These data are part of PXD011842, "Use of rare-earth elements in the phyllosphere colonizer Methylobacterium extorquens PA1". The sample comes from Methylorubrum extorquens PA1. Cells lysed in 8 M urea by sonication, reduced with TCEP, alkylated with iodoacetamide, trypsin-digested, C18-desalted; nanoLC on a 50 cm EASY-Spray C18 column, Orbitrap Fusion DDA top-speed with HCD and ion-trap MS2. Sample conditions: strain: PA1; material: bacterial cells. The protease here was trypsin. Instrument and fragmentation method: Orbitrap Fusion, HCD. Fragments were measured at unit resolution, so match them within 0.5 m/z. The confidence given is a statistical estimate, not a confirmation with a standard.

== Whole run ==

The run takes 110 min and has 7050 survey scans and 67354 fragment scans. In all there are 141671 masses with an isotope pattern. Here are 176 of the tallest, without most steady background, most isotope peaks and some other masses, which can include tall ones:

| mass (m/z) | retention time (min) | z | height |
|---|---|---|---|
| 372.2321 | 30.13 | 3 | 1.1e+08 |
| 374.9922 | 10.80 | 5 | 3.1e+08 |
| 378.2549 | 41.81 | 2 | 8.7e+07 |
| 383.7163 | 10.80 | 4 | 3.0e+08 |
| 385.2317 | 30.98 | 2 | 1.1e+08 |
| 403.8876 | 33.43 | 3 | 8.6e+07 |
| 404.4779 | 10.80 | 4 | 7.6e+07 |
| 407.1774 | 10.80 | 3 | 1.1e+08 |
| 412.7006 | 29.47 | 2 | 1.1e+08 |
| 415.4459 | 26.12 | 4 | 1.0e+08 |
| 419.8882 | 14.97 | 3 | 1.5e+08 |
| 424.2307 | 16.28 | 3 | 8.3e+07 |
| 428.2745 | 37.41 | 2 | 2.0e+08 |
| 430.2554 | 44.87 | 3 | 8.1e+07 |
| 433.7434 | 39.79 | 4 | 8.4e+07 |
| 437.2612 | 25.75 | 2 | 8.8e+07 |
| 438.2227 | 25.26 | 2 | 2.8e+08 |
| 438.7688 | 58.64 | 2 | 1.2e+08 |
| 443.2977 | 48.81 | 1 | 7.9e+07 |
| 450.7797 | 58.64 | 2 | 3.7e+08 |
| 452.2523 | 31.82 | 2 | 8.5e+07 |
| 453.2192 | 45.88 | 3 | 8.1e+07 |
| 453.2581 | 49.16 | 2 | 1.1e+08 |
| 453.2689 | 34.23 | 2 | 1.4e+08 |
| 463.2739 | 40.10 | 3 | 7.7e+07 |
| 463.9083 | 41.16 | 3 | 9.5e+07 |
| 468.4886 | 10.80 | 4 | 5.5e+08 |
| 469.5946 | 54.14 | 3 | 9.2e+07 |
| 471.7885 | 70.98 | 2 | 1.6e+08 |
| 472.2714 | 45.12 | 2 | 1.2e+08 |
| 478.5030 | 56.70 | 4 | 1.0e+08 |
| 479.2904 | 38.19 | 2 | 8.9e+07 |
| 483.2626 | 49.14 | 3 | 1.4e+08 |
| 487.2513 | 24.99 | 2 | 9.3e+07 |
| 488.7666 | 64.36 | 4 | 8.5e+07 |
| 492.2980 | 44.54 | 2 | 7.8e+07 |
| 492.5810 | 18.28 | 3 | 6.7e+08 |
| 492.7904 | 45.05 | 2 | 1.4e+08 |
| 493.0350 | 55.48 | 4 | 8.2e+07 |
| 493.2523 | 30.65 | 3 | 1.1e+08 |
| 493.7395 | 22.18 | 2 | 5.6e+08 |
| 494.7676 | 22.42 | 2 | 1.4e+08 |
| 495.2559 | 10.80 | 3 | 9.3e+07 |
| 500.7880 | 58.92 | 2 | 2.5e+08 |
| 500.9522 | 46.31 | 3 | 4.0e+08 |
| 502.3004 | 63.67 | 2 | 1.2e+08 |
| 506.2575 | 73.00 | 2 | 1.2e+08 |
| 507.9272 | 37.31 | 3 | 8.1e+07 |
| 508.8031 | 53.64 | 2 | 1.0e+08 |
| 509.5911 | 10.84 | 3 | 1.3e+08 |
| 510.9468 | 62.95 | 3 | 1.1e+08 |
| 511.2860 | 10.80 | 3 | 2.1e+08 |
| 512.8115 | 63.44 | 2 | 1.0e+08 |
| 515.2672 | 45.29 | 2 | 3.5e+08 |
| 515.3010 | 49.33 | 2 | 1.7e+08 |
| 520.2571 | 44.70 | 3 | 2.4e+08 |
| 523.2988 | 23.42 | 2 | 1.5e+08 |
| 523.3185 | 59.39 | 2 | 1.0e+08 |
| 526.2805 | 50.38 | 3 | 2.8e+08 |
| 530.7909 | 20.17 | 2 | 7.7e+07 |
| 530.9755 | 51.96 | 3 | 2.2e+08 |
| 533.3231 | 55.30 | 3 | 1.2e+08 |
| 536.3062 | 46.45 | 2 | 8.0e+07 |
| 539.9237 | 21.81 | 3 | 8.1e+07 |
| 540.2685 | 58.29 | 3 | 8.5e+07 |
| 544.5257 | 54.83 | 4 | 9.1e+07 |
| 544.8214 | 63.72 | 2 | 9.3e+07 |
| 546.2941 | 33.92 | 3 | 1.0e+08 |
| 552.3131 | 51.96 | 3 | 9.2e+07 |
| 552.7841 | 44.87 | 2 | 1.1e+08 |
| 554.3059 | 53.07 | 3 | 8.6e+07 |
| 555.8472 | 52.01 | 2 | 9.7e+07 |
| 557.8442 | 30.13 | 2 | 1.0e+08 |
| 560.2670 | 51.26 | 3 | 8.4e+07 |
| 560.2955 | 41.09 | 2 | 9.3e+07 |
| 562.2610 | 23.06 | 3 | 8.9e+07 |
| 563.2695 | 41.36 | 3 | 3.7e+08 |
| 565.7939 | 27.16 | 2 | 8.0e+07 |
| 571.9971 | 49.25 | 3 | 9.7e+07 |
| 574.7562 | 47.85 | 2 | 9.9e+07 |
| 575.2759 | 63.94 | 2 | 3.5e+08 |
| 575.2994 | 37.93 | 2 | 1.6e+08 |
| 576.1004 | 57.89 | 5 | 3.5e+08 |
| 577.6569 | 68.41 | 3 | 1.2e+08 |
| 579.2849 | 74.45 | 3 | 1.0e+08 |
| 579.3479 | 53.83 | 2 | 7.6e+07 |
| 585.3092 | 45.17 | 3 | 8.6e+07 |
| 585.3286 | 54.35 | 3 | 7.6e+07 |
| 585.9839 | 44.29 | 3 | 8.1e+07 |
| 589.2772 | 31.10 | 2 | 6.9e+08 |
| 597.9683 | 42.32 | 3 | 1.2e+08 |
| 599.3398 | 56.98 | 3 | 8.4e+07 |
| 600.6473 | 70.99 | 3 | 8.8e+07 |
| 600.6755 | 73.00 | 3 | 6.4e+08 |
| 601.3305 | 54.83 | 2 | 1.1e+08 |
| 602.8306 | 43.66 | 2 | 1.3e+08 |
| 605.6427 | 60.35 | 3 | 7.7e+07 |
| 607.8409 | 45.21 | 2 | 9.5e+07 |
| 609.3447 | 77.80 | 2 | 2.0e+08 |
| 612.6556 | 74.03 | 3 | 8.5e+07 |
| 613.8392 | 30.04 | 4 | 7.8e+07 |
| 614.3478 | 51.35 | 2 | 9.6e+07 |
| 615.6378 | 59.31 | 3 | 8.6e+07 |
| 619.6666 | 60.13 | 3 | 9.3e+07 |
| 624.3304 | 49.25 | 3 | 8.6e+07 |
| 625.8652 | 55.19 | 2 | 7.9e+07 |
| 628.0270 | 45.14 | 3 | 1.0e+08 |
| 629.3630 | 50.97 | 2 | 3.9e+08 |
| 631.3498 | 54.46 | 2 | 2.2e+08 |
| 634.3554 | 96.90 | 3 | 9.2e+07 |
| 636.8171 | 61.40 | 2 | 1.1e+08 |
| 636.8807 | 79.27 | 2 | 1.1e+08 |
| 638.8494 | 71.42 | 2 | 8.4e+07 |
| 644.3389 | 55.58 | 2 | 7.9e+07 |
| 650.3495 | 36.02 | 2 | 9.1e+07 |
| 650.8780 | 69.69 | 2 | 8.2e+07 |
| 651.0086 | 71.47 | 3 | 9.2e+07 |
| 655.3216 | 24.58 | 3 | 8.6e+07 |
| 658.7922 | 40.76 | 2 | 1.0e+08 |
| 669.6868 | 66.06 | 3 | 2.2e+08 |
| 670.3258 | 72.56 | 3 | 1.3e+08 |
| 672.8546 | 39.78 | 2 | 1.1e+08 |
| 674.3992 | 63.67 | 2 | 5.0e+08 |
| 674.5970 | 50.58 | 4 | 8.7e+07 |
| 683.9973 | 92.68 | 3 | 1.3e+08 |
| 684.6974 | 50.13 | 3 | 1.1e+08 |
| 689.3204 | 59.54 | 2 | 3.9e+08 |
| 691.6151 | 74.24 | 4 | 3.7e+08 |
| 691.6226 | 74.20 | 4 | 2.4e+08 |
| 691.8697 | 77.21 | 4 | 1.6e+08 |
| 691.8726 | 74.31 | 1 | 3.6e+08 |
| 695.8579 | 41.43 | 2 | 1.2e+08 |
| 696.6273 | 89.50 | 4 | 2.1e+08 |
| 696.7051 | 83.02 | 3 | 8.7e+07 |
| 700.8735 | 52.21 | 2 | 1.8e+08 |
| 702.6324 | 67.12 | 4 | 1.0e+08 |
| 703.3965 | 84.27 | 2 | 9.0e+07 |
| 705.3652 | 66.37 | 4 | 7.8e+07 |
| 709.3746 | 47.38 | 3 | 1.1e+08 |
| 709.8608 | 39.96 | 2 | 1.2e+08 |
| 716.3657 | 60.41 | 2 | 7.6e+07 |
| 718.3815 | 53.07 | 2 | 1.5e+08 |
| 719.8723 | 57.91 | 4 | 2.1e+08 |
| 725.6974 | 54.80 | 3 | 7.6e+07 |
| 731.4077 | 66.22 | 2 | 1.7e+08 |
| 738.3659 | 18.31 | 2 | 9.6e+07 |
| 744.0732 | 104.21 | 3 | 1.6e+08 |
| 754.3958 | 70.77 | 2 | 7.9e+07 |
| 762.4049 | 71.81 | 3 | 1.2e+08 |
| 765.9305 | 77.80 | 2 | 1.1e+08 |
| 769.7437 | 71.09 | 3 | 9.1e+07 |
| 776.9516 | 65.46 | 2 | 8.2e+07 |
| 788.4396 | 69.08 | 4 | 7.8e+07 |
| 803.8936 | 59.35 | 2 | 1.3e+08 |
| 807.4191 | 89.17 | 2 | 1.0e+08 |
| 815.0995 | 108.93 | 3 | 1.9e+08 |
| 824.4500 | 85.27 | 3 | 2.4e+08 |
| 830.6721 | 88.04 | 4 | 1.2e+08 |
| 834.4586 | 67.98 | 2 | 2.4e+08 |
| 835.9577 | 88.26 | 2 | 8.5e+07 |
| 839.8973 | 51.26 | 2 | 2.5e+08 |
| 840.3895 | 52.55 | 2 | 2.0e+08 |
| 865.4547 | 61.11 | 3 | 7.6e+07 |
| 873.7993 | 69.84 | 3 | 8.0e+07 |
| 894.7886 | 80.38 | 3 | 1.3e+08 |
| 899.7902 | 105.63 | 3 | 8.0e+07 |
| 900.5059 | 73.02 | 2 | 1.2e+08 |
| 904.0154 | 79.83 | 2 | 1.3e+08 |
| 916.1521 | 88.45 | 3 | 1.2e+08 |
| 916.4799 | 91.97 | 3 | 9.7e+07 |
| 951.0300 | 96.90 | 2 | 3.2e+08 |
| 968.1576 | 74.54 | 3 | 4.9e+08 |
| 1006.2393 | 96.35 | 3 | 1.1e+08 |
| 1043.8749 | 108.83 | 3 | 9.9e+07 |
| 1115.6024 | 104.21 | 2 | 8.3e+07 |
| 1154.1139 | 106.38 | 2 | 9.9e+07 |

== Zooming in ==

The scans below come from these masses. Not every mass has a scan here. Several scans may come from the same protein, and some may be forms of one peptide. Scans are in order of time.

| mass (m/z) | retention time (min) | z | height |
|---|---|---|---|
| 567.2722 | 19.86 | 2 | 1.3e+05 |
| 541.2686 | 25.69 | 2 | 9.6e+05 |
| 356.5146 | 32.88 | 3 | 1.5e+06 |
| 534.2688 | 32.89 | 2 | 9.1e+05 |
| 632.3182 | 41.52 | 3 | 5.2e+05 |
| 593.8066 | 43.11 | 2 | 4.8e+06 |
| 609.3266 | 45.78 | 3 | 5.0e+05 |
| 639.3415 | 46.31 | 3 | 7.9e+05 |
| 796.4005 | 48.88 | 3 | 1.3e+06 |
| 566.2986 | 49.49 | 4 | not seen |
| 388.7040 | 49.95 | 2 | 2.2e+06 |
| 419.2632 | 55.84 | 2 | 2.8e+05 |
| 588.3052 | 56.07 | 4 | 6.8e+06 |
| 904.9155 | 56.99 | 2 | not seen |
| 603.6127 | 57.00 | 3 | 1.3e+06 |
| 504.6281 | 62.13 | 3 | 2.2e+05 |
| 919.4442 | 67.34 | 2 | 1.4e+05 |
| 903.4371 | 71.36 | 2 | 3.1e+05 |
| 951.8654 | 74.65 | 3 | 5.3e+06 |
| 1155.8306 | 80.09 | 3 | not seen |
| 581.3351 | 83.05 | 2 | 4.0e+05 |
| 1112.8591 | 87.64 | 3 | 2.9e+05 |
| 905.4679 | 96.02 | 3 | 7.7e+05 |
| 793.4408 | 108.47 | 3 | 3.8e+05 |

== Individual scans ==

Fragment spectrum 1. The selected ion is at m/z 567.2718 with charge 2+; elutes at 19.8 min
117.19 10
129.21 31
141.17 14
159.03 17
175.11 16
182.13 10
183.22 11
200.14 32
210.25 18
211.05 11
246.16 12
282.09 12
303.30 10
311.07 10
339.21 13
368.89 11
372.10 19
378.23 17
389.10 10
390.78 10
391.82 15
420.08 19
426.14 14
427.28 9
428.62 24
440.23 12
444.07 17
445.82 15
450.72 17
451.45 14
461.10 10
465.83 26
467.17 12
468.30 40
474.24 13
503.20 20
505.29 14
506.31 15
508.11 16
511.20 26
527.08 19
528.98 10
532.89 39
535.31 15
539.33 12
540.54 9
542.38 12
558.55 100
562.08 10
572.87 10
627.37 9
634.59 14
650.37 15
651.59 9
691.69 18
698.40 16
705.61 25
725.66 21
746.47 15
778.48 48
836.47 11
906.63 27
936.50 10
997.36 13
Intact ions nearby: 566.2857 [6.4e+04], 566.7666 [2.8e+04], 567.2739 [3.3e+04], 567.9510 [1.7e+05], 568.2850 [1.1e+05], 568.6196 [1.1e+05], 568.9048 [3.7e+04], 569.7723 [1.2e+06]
Matched peaks: 175.11 is y1, 200.14 is a2, 210.25 is b2-H2O, 303.30 is y2, 311.07 is y5++, 339.21 is b4-NH3, 505.29 is y4, 558.55 is precursor-H2O++, 778.48 is y7, 906.63 is y9
Possible sequences:
  QVGASADMAQR: very strong

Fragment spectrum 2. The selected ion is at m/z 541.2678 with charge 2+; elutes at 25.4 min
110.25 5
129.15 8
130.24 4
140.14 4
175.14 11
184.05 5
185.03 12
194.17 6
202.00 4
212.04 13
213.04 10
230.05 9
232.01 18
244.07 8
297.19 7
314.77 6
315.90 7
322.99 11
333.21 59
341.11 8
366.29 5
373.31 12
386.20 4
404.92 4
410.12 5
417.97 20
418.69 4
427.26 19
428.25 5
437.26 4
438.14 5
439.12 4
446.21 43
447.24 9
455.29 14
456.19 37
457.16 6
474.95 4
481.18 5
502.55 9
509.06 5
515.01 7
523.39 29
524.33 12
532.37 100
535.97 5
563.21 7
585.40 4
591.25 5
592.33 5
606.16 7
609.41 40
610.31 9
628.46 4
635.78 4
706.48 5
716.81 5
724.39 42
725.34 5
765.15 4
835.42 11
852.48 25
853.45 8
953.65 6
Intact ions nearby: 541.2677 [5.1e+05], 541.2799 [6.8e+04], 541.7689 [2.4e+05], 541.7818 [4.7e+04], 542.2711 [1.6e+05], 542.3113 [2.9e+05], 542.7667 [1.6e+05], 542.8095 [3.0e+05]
Matched peaks: 175.14 is y1, 212.04 is b2-H2O, 230.05 is b2, 232.01 is y2, 333.21 is y3, 341.11 is b3-NH3, 417.97 is y7-H2O++, 446.21 is y4, 447.24 is y4 iso1, 455.29 is b4-H2O, 456.19 is b4-NH3, 457.16 is b4-NH3 iso1, 532.37 is precursor-H2O++, 591.25 is y5-H2O, 592.33 is y5-NH3, 609.41 is y5, 610.31 is y5 iso1, 724.39 is y6, 725.34 is y6 iso1, 835.42 is y7-NH3, 852.48 is y7, 853.45 is y7 iso1
Possible sequences:
  QTQDYITGR: very strong

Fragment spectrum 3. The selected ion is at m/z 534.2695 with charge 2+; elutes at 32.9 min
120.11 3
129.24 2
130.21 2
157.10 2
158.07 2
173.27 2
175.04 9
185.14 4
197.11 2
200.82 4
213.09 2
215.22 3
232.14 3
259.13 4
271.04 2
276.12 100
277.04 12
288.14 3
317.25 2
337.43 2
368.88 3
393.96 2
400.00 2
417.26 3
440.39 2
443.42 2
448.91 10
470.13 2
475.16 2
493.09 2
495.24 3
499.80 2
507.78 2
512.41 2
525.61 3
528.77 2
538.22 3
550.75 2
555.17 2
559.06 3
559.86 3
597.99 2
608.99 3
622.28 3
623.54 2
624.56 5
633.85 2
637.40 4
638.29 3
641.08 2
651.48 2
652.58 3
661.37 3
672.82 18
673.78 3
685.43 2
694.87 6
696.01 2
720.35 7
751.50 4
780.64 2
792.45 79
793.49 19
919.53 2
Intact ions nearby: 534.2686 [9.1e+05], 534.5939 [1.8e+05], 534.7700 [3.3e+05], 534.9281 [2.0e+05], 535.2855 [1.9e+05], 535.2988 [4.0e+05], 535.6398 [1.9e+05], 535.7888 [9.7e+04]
Matched peaks: 120.11 is imm(F), 157.10 is y1-H2O, 175.04 is y1, 259.13 is y2-NH3, 271.04 is b2-NH3, 276.12 is y2, 288.14 is b2, 417.26 is b3, 538.22 is y4, 792.45 is b6, 793.49 is b6 iso1
Possible sequences:
  MRELFDTR: very strong

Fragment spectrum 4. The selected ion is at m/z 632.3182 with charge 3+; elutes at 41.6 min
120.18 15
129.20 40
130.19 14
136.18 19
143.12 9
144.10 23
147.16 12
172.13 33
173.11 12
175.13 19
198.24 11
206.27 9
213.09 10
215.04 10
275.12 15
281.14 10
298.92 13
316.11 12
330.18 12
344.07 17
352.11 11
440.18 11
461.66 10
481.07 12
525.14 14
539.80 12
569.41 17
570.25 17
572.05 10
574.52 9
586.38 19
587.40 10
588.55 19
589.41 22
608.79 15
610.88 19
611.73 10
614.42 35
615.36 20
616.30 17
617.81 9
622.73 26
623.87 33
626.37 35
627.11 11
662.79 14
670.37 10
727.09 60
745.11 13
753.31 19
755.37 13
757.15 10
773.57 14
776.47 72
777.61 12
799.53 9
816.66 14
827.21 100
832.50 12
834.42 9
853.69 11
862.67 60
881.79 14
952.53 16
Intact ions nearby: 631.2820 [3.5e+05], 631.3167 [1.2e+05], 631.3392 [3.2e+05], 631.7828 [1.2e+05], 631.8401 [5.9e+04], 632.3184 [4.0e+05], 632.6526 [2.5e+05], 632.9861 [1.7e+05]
Matched peaks: no ion series assigned
Possible sequences: unknown

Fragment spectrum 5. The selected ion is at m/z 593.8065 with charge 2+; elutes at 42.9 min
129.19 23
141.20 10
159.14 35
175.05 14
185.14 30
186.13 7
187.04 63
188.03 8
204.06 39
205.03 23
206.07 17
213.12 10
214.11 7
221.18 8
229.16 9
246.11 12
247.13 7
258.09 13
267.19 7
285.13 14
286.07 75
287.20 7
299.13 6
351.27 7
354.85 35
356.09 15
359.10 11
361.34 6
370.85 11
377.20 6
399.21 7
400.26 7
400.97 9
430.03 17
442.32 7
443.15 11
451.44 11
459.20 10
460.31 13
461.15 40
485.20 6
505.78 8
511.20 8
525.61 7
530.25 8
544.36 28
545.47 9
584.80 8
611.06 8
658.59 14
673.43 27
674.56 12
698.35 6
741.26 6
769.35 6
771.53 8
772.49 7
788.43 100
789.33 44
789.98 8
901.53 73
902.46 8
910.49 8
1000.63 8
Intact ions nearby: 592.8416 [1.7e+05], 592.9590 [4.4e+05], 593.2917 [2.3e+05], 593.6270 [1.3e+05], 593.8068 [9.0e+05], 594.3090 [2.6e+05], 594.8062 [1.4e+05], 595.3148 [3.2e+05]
Matched peaks: 159.14 is a2, 175.05 is y1, 187.04 is b2, 229.16 is y2-NH3, 246.11 is y2, 258.09 is a3, 286.07 is b3, 359.10 is y3, 399.21 is b4, 430.03 is y4, 451.44 is y8++, 544.36 is y5, 545.47 is y5 iso1, 584.80 is precursor-H2O++, 673.43 is y6, 674.56 is y6 iso1, 788.43 is y7, 789.33 is y7 iso1, 901.53 is y8, 902.46 is y8 iso1, 1000.63 is y9
Possible sequences:
  GEVIDENALAR: very strong

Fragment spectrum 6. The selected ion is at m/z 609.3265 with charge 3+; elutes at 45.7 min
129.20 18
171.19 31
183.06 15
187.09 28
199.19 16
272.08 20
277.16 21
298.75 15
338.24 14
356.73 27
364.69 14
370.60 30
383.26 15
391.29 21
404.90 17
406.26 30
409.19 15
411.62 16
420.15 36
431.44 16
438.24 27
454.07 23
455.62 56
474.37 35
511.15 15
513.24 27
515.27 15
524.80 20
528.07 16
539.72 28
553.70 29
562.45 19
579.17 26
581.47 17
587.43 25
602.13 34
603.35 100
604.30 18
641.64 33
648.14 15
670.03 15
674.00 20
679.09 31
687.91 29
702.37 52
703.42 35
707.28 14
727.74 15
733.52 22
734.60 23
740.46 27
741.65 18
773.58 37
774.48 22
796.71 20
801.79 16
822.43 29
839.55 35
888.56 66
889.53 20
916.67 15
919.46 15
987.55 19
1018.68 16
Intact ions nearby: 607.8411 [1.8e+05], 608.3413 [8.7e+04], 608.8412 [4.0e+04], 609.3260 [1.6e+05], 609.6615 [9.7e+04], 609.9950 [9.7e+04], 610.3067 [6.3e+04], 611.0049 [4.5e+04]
Matched peaks: no ion series assigned
Possible sequences: no reliable match

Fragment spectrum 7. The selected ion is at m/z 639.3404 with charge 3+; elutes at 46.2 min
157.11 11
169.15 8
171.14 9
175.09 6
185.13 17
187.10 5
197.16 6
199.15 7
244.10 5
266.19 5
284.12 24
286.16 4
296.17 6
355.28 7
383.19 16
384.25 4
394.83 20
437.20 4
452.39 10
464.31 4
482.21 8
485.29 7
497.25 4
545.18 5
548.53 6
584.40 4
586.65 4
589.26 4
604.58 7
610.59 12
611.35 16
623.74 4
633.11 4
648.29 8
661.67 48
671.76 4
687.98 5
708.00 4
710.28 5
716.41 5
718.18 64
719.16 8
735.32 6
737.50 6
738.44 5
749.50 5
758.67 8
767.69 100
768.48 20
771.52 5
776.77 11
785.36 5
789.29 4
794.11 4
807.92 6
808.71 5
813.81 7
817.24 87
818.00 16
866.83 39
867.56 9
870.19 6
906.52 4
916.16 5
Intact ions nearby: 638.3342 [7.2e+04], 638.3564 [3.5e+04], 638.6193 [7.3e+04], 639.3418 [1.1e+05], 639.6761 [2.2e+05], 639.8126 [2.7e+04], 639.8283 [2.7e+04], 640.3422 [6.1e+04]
Matched peaks: 157.11 is a2 or y1-H2O, 175.09 is y1, 185.13 is b2, 284.12 is b3, 383.19 is b4, 384.25 is b4 iso1, 394.83 is y6++, 452.39 is y7++, 482.21 is b5, 610.59 is y16+++ or y10++, 661.67 is y11++, 718.18 is y12++, 767.69 is y13++, 817.24 is y14++, 866.83 is y15++
Possible sequences:
  SPVVVLTTTDDSREIQR: very strong

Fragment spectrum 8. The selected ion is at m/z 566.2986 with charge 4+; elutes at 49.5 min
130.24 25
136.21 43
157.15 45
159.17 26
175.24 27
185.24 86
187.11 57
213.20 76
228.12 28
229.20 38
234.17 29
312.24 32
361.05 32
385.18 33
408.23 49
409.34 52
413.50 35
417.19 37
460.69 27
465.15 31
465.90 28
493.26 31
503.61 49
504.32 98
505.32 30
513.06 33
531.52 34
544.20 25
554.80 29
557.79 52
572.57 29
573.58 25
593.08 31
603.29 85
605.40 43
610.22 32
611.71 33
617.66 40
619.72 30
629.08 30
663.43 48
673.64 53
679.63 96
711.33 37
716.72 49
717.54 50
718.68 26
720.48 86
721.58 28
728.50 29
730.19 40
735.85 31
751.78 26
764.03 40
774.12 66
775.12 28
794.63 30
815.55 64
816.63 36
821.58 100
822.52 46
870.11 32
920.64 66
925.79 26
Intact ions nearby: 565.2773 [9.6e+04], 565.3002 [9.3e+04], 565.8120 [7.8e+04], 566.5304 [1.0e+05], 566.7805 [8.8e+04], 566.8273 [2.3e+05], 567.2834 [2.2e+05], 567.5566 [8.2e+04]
Matched peaks: 136.21 is imm(Y), 157.15 is y1-H2O, 159.17 is a2, 175.24 is y1, 187.11 is b2, 417.19 is y3, 504.32 is y4, 505.32 is y4 iso1, 603.29 is y5, 605.40 is y10++, 619.72 is b12-H2O++ or b12-NH3++, 774.12 is b14++
Possible sequences:
  SVSRPSDKVPSDYQLVSEIR: strong

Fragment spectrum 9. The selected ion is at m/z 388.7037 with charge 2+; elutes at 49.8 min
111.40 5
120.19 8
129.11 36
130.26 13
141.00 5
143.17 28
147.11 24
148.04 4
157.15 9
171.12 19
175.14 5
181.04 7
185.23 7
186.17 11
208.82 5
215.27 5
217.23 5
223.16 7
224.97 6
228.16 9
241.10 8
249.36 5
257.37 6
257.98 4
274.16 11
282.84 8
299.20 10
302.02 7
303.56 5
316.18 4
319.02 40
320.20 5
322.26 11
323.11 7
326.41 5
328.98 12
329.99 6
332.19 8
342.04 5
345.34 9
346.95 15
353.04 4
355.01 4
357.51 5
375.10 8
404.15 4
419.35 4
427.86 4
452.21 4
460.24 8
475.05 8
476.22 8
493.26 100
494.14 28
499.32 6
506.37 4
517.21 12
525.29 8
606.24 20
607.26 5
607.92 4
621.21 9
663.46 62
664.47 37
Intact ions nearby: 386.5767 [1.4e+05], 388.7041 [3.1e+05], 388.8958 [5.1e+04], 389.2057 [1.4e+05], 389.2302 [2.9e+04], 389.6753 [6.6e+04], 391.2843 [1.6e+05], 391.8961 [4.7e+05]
Matched peaks: no ion series assigned
Possible sequences: not identified

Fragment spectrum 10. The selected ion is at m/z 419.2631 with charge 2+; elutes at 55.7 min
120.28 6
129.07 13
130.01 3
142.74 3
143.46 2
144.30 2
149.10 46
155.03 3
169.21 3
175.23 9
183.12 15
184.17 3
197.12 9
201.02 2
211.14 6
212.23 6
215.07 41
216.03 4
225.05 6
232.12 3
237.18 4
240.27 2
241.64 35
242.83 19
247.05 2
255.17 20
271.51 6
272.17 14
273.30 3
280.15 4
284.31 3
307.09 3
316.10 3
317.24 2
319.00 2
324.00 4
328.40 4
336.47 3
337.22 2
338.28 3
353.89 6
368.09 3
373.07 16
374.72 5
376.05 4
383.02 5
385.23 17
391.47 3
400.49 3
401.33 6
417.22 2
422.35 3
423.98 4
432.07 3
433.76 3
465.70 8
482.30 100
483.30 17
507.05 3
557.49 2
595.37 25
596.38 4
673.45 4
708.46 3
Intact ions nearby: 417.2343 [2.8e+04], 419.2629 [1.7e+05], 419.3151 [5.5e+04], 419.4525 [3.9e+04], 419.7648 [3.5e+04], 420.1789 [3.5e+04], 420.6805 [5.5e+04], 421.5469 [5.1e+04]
Matched peaks: 175.23 is y1, 215.07 is a2, 225.05 is b2-H2O, 241.64 is y4++, 255.17 is y2-NH3, 272.17 is y2, 338.28 is b3-H2O, 385.23 is y3, 482.30 is y4, 483.30 is y4 iso1, 595.37 is y5, 596.38 is y5 iso1, 708.46 is y6
Possible sequences:
  EILPLPR: very strong

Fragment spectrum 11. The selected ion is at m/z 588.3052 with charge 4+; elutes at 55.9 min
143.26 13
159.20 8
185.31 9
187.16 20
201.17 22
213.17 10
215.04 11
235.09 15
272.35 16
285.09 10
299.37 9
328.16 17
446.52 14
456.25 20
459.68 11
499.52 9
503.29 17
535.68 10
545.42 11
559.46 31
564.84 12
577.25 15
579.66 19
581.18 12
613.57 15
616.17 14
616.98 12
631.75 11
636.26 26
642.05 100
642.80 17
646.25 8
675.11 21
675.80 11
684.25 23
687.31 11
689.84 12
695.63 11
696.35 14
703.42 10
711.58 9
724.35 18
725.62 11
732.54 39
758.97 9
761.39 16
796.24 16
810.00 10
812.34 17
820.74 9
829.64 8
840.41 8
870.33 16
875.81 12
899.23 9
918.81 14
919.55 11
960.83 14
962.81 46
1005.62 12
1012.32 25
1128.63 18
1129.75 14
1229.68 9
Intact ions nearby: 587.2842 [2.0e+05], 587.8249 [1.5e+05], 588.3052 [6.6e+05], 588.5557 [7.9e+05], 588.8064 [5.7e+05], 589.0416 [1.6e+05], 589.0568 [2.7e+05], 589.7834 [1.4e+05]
Matched peaks: 187.16 is a2, 215.04 is b2, 328.16 is b3, 446.52 is y4, 559.46 is y5, 564.84 is y10++, 642.05 is y17+++, 684.25 is y12++, 732.54 is y13++, 812.34 is y14++, 962.81 is y17++, 1012.32 is y18++, 1128.63 is y10, 1129.75 is y10 iso1, 1229.68 is y11
Possible sequences:
  VDIVSVNC(+57.02)PHTPATYHLLSAR: very strong

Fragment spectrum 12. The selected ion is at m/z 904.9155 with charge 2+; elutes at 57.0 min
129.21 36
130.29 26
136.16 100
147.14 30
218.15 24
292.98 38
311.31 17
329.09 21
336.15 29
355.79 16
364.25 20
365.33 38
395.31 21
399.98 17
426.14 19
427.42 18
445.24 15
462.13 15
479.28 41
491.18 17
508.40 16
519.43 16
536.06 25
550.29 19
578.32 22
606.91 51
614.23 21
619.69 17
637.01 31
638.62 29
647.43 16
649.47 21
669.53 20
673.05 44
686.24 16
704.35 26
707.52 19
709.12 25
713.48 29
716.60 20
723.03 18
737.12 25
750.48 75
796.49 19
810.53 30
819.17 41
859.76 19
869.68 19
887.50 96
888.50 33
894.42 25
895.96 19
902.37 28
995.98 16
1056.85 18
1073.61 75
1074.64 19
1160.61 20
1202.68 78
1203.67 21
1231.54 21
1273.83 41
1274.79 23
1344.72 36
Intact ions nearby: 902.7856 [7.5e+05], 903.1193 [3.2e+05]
Matched peaks: 129.21 is y1-H2O, 136.16 is imm(Y), 147.14 is y1, 218.15 is y2, 336.15 is b3, 365.33 is y3, 479.28 is y4, 578.32 is y5, 649.47 is y6, 673.05 is y12++, 723.03 is b13++, 750.48 is y7, 796.49 is b14++, 819.17 is y14++, 887.50 is y8, 888.50 is y8 iso1, 894.42 is a8, 895.96 is precursor-H2O++, 1073.61 is y9, 1074.64 is y9 iso1, 1160.61 is b10, 1202.68 is y10, 1203.67 is y10 iso1, 1231.54 is b11, 1273.83 is y11, 1274.79 is y11 iso1, 1344.72 is y12
Possible sequences:
  GDYEAAEWHTAVNFAK: very strong

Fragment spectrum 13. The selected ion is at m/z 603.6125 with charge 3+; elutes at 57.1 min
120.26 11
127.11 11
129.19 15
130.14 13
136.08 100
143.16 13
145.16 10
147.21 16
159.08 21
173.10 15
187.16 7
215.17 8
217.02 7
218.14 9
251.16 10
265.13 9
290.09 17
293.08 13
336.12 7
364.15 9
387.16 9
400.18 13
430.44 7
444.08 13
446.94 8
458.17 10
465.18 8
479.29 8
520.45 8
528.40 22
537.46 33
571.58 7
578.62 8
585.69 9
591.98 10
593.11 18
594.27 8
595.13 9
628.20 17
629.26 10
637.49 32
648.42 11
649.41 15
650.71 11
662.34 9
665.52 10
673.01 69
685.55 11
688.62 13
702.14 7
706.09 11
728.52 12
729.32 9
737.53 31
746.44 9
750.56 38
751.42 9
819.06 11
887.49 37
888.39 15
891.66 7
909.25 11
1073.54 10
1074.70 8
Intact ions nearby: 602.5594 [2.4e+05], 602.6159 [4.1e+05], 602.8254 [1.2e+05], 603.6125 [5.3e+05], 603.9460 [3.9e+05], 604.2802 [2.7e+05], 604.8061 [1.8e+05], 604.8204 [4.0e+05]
Same neutral mass as scan 12, at another charge and at about the same time. Shared peaks include scan 12's y2, y4, y6, y7, y8, y9, y12++ and y14++.
Matched peaks: 120.26 is imm(F), 136.08 is imm(Y), 145.16 is a2, 147.21 is y1, 159.08 is imm(W), 173.10 is b2, 218.14 is y2, 336.12 is b3, 465.18 is b4, 479.29 is y4, 537.46 is y9++, 637.49 is y11++, 649.41 is y6, 673.01 is y12++, 728.52 is y13-H2O++, 737.53 is y13++, 750.56 is y7, 751.42 is y7 iso1, 819.06 is y14++, 887.49 is y8, 888.39 is y8 iso1, 1073.54 is y9, 1074.70 is y9 iso1
Possible sequences:
  GDYEAAEWHTAVNFAK: very strong

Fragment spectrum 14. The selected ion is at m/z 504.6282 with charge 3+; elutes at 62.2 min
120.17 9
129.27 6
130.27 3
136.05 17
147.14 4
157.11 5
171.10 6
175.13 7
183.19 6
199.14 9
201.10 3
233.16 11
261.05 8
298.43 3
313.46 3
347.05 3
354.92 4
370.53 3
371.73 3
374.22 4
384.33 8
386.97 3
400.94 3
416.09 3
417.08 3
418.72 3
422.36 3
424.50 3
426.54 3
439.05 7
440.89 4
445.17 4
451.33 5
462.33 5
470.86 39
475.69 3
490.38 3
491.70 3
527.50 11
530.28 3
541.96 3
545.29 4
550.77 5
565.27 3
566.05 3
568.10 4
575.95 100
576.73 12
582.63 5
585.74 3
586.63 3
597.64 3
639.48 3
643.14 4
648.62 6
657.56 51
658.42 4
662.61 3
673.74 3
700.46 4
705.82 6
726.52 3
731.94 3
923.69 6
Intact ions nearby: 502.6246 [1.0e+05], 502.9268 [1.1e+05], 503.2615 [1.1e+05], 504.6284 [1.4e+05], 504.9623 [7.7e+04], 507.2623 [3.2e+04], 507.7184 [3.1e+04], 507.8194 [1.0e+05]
Matched peaks: 136.05 is imm(Y), 171.10 is a2, 175.13 is y1, 199.14 is b2, 384.33 is y11+++, 422.36 is y8++, 470.86 is y9++ or b9++, 527.50 is y10++ or b10++, 575.95 is y11++, 657.56 is y12++
Possible sequences:
  TPYPLPLASLAGRR: very strong

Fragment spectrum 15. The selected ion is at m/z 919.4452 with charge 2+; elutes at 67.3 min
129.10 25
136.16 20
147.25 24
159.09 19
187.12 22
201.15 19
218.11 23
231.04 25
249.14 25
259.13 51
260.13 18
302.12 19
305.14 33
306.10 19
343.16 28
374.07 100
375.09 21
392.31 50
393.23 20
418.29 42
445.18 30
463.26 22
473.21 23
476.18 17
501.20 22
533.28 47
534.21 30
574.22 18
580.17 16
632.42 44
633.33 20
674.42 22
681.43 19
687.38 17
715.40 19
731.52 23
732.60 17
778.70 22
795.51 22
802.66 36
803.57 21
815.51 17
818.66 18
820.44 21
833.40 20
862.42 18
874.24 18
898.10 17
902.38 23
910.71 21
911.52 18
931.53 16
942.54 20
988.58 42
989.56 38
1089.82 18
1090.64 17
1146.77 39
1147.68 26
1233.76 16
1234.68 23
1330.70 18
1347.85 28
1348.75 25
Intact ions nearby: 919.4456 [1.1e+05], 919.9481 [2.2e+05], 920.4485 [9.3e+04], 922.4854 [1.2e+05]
Matched peaks: 129.10 is y1-H2O, 147.25 is y1, 201.15 is y2-NH3, 218.11 is y2, 249.14 is a2, 259.13 is b2-H2O, 305.14 is y3, 374.07 is b3-H2O, 375.09 is b3-H2O iso1, 392.31 is b3, 418.29 is y4, 463.26 is a4, 473.21 is b4-H2O, 533.28 is y5, 632.42 is y6, 633.33 is y6 iso1, 674.42 is b6-H2O or y14++, 731.52 is y7, 802.66 is y8, 803.57 is y8 iso1, 833.40 is b8-NH3, 910.71 is precursor-H2O++, 931.53 is y9, 988.58 is y10, 1089.82 is y11, 1146.77 is y12, 1147.68 is y12 iso1, 1233.76 is y13, 1330.70 is y14-NH3, 1347.85 is y14, 1348.75 is y14 iso1
Possible sequences:
  EFDVNSGTGEAVVDLSAK: very strong

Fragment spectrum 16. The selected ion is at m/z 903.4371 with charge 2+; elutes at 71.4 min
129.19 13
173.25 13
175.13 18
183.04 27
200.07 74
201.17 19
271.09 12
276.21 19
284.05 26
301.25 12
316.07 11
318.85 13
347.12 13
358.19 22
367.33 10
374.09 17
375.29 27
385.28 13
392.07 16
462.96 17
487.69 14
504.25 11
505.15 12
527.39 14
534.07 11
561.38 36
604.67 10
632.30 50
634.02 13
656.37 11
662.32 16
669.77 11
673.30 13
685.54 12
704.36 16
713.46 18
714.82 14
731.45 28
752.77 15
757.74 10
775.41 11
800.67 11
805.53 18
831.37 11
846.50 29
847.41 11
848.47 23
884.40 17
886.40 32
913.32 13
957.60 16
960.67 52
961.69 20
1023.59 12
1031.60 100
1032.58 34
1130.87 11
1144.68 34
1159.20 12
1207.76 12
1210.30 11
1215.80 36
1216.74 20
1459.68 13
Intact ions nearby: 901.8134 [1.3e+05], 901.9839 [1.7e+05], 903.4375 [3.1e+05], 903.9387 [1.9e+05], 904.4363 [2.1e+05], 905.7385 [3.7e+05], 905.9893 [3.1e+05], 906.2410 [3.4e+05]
Matched peaks: 175.13 is y1, 200.07 is b2, 276.21 is y2, 347.12 is b3, 375.29 is y3, 504.25 is y4, 561.38 is y5, 632.30 is y6, 662.32 is b6, 713.46 is y7-H2O, 731.45 is y7, 775.41 is b7, 846.50 is y8 or b8, 960.67 is y9, 961.69 is y9 iso1, 1031.60 is y10, 1032.58 is y10 iso1, 1144.68 is y11, 1215.80 is y12, 1216.74 is y12 iso1, 1459.68 is y14
Possible sequences:
  AQFDEALANDVAGEVTR: very strong

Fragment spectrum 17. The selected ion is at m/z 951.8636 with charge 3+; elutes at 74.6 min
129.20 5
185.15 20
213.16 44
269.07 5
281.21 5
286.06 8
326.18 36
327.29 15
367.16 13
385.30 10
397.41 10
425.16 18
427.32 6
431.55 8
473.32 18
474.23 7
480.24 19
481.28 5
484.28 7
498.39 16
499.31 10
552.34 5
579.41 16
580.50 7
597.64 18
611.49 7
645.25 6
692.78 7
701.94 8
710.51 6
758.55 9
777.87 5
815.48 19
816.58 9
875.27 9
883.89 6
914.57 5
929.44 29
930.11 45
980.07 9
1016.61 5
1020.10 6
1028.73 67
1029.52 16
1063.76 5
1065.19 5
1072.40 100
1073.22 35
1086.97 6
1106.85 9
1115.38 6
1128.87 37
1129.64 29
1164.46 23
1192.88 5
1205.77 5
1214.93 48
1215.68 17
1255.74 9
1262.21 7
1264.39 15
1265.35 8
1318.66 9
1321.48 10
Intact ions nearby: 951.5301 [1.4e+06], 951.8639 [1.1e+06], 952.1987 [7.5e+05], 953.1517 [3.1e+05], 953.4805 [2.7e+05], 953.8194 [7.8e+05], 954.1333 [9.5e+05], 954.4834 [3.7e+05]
Matched peaks: 185.15 is a2, 213.16 is b2, 326.18 is b3, 385.30 is y3-NH3, 397.41 is a4, 425.16 is b4, 473.32 is y4, 474.23 is y4 iso1, 498.39 is a5 or b10++, 579.41 is b6-H2O, 580.50 is b6-H2O iso1, 597.64 is b6, 645.25 is y6, 710.51 is b7, 758.55 is y7, 815.48 is y8, 816.58 is y8 iso1, 914.57 is y9, 929.44 is y19++, 980.07 is y20++, 1028.73 is y21++, 1072.40 is y22++, 1128.87 is y23++, 1164.46 is y24++, 1205.77 is y25-H2O++, 1214.93 is y25++, 1264.39 is y26++, 1318.66 is y13
Possible sequences:
  LVLVTAISPTPAGEGKTTTTVGLGDALNR picked at isotope +1: strong

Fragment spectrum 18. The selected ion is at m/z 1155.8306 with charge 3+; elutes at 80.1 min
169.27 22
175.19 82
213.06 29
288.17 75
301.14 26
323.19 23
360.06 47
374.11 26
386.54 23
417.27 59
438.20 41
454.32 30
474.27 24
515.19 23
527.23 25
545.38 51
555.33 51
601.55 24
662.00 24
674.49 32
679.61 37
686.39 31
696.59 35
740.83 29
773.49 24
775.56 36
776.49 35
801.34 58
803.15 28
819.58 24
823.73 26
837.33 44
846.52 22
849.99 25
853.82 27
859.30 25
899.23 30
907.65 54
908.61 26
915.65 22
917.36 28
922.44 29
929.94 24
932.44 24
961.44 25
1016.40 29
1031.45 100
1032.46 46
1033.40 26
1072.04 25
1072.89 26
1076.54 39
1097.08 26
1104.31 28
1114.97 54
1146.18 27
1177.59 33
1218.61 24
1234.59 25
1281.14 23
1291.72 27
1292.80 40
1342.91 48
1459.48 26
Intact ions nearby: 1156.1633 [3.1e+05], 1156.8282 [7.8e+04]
Matched peaks: 175.19 is y1, 288.17 is y2, 417.27 is y3, 474.27 is b5, 545.38 is y4, 674.49 is y5, 686.39 is b7, 773.49 is b8, 775.56 is y6, 846.52 is y7, 849.99 is b18-H2O++, 859.30 is b18++, 907.65 is b19-H2O++, 917.36 is b10, 961.44 is y8, 1031.45 is b11, 1032.46 is b11 iso1, 1076.54 is y9, 1177.59 is y10, 1234.59 is y11, 1291.72 is y12, 1459.48 is b15
Possible sequences:
  EGATDPDSGSNPTDDGSIDMLVGGTDDATEQEIR: very strong

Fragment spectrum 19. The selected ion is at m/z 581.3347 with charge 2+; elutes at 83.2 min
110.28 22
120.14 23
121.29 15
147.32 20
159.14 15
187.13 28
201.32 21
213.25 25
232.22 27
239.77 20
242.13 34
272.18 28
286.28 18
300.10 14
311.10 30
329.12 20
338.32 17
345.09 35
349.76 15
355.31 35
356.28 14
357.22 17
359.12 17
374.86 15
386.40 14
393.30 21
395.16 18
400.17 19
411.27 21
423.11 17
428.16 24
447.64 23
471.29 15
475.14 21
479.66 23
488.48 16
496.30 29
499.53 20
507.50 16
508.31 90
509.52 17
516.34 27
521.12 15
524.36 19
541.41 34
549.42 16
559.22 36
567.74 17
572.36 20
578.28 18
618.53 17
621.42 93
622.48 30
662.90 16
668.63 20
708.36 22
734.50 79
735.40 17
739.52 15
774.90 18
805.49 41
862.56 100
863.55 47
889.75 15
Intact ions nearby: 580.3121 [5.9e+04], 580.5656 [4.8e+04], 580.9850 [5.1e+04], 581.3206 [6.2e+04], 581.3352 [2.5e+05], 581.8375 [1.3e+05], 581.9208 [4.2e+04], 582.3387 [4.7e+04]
Matched peaks: 159.14 is a2, 187.13 is b2, 232.22 is y2, 272.18 is a3, 300.10 is b3, 329.12 is a4, 345.09 is y3, 357.22 is b4, 428.16 is b5, 488.48 is y9++, 508.31 is y4, 541.41 is b6, 572.36 is precursor-H2O++, 621.42 is y5, 622.48 is y5 iso1, 734.50 is y6, 735.40 is y6 iso1, 805.49 is y7, 862.56 is y8, 863.55 is y8 iso1
Possible sequences:
  ADLGALLYIGR: very strong

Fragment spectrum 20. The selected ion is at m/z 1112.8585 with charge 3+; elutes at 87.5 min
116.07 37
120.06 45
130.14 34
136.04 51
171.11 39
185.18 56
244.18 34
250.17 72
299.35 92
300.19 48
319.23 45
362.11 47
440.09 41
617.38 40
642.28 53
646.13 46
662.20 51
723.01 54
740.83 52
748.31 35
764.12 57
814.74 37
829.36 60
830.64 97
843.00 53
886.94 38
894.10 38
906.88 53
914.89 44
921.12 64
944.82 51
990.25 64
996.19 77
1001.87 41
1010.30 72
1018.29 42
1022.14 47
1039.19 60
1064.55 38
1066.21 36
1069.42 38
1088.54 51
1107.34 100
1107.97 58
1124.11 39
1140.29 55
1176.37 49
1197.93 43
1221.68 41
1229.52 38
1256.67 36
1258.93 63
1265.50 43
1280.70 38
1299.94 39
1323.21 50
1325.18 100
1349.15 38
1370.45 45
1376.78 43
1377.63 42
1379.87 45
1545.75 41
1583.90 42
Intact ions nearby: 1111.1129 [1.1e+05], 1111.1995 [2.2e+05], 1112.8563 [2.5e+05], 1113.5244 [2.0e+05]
Matched peaks: no ion series assigned
Possible sequences: no reliable match

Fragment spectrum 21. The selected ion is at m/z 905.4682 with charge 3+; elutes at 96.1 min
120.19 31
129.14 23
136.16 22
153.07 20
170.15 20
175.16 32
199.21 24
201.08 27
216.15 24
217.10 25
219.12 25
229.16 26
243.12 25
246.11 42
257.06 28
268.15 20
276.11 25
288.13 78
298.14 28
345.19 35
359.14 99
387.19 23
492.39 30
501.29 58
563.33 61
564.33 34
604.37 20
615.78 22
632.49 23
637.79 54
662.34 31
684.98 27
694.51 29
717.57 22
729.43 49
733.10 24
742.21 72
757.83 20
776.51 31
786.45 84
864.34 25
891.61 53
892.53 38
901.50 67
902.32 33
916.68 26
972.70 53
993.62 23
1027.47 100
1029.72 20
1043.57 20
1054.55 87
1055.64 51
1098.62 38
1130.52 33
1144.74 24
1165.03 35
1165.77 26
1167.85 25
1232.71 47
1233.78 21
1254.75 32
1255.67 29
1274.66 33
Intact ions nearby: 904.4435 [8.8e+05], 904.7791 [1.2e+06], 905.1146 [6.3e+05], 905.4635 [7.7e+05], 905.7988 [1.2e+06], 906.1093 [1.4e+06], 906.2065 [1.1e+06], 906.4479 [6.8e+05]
Matched peaks: 120.19 is imm(F), 129.14 is a2, 136.16 is imm(Y), 175.16 is y1, 288.13 is b3 or y2, 345.19 is y3, 387.19 is b4, 492.39 is y4, 563.33 is y5, 662.34 is b6 or y6, 733.10 is y13-H2O++, 742.21 is y13++, 776.51 is y7, 864.34 is y15++, 891.61 is y8, 892.53 is y8 iso1, 1027.47 is b18++ or y18++, 1054.55 is y9, 1055.64 is y9 iso1, 1165.03 is y20++, 1232.71 is b11, 1233.78 is b11 iso1, 1254.75 is y11, 1255.67 is y11 iso1
Possible sequences:
  VGMVFQKPTPFPMSIYDNVAFGLR: very strong

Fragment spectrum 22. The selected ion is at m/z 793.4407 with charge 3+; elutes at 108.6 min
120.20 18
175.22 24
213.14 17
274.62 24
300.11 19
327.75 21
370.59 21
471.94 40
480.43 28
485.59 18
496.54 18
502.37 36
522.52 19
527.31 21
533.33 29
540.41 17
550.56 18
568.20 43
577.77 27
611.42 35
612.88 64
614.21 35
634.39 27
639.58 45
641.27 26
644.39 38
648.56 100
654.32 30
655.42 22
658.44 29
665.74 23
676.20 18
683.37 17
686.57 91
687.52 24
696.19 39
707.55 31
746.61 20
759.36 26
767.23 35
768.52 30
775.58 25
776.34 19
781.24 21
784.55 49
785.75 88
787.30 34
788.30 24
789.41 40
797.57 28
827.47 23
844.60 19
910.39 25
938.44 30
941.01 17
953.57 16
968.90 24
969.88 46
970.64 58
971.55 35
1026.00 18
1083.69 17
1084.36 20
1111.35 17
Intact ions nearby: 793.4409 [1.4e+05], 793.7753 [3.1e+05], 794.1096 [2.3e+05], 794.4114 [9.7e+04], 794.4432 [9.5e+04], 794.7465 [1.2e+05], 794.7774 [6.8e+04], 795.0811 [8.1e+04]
Matched peaks: 175.22 is y1, 502.37 is y4, 540.41 is a5, 568.20 is b5, 577.77 is b12++ or y11++, 612.88 is b13++, 639.58 is b14-H2O++, 648.56 is b14++, 686.57 is y6, 687.52 is y6 iso1, 768.52 is y7-NH3, 785.75 is y7, 797.57 is b8 or b17++, 953.57 is y9-NH3, 969.88 is y20++, 970.64 is y9, 971.55 is y9 iso1, 1083.69 is y10
Possible sequences:
  KVDPQSAAAGLDAALGQVLADLVR: very strong

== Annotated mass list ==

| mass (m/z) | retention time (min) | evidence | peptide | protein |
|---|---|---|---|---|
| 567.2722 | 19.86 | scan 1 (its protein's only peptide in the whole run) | QVGASADMAQR | HAMP domain-containing protein (A0AAX3WII8) (rests on one peptide) |
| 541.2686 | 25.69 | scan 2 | QTQDYITGR | pstB |
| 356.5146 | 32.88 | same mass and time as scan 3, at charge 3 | MRELFDTR | D-glycerate dehydrogenase (A0A1S1P7U0) |
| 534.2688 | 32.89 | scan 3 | MRELFDTR | D-glycerate dehydrogenase (A0A1S1P7U0) |
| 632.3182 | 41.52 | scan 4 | no label | - |
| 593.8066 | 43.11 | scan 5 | GEVIDENALAR | D-glycerate dehydrogenase (A0A1S1P7U0) |
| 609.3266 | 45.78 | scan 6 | no label | - |
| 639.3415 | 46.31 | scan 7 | SPVVVLTTTDDSREIQR | Response regulator (A0A1S1PAL1) |
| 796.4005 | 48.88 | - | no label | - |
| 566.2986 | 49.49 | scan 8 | SVSRPSDKVPSDYQLVSEIR | uncharacterized ABC-transporter auxiliary component (A0A2N9AX56) |
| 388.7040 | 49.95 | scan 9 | no label | - |
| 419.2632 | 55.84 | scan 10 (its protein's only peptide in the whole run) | EILPLPR | CheW-like domain-containing protein (A0A2N9AQG9) (rests on one peptide) |
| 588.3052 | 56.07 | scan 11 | VDIVSVNC(+57.02)PHTPATYHLLSAR | D-glycerate dehydrogenase (A0A1S1P7U0) |
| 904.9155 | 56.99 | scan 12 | GDYEAAEWHTAVNFAK | DUF3775 domain-containing protein (A0A1S1P395) |
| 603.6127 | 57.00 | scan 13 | GDYEAAEWHTAVNFAK | DUF3775 domain-containing protein (A0A1S1P395) |
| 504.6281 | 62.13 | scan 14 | TPYPLPLASLAGRR | NAD-dependent dehydratase (A0A1S1NDH3) |
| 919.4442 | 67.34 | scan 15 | EFDVNSGTGEAVVDLSAK | uncharacterized ABC-transporter auxiliary component (A0A2N9AX56) |
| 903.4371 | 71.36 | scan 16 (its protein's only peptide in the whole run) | AQFDEALANDVAGEVTR | DUF1254 domain-containing protein (A0A2N9AX06) (rests on one peptide) |
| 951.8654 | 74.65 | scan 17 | LVLVTAISPTPAGEGKTTTTVGLGDALNR picked at isotope +1 | fhs |
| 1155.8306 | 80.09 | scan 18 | EGATDPDSGSNPTDDGSIDMLVGGTDDATEQEIR | DUF3775 domain-containing protein (A0A1S1P395) |
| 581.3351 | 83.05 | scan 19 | ADLGALLYIGR | DUF3775 domain-containing protein (A0A1S1P395) |
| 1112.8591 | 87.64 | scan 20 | no label | - |
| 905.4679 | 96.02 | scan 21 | VGMVFQKPTPFPMSIYDNVAFGLR | pstB |
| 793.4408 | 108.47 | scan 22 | KVDPQSAAAGLDAALGQVLADLVR | uncharacterized ABC-transporter auxiliary component (A0A2N9AX56) |

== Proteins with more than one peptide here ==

- Scans 2 and 21: 2 peptides of Phosphate ABC transporter ATP-binding protein (pstB, A0A1S1P803, Methylorubrum extorquens). These scans cover residues 107-130 and 261-269 of its 271 residues.
- Scans 3, 5 and 11: 3 peptides of D-glycerate dehydrogenase (BK022_06510, A0A1S1P7U0, Methylorubrum extorquens). These scans cover residues 24-31, 210-230 and 247-257 of its 334 residues.
- Scans 8, 15 and 22: 3 peptides of uncharacterized ABC-transporter auxiliary component (TK0001_5317, A0A2N9AX56, Methylorubrum extorquens). These scans cover residues 139-176 and 199-222 of its 228 residues.
- Scans 12, 13, 18 and 19: 3 peptides of DUF3775 domain-containing protein (BK022_18110, A0A1S1P395, Methylorubrum extorquens). These scans cover residues 22-55 and 67-93 of its 132 residues.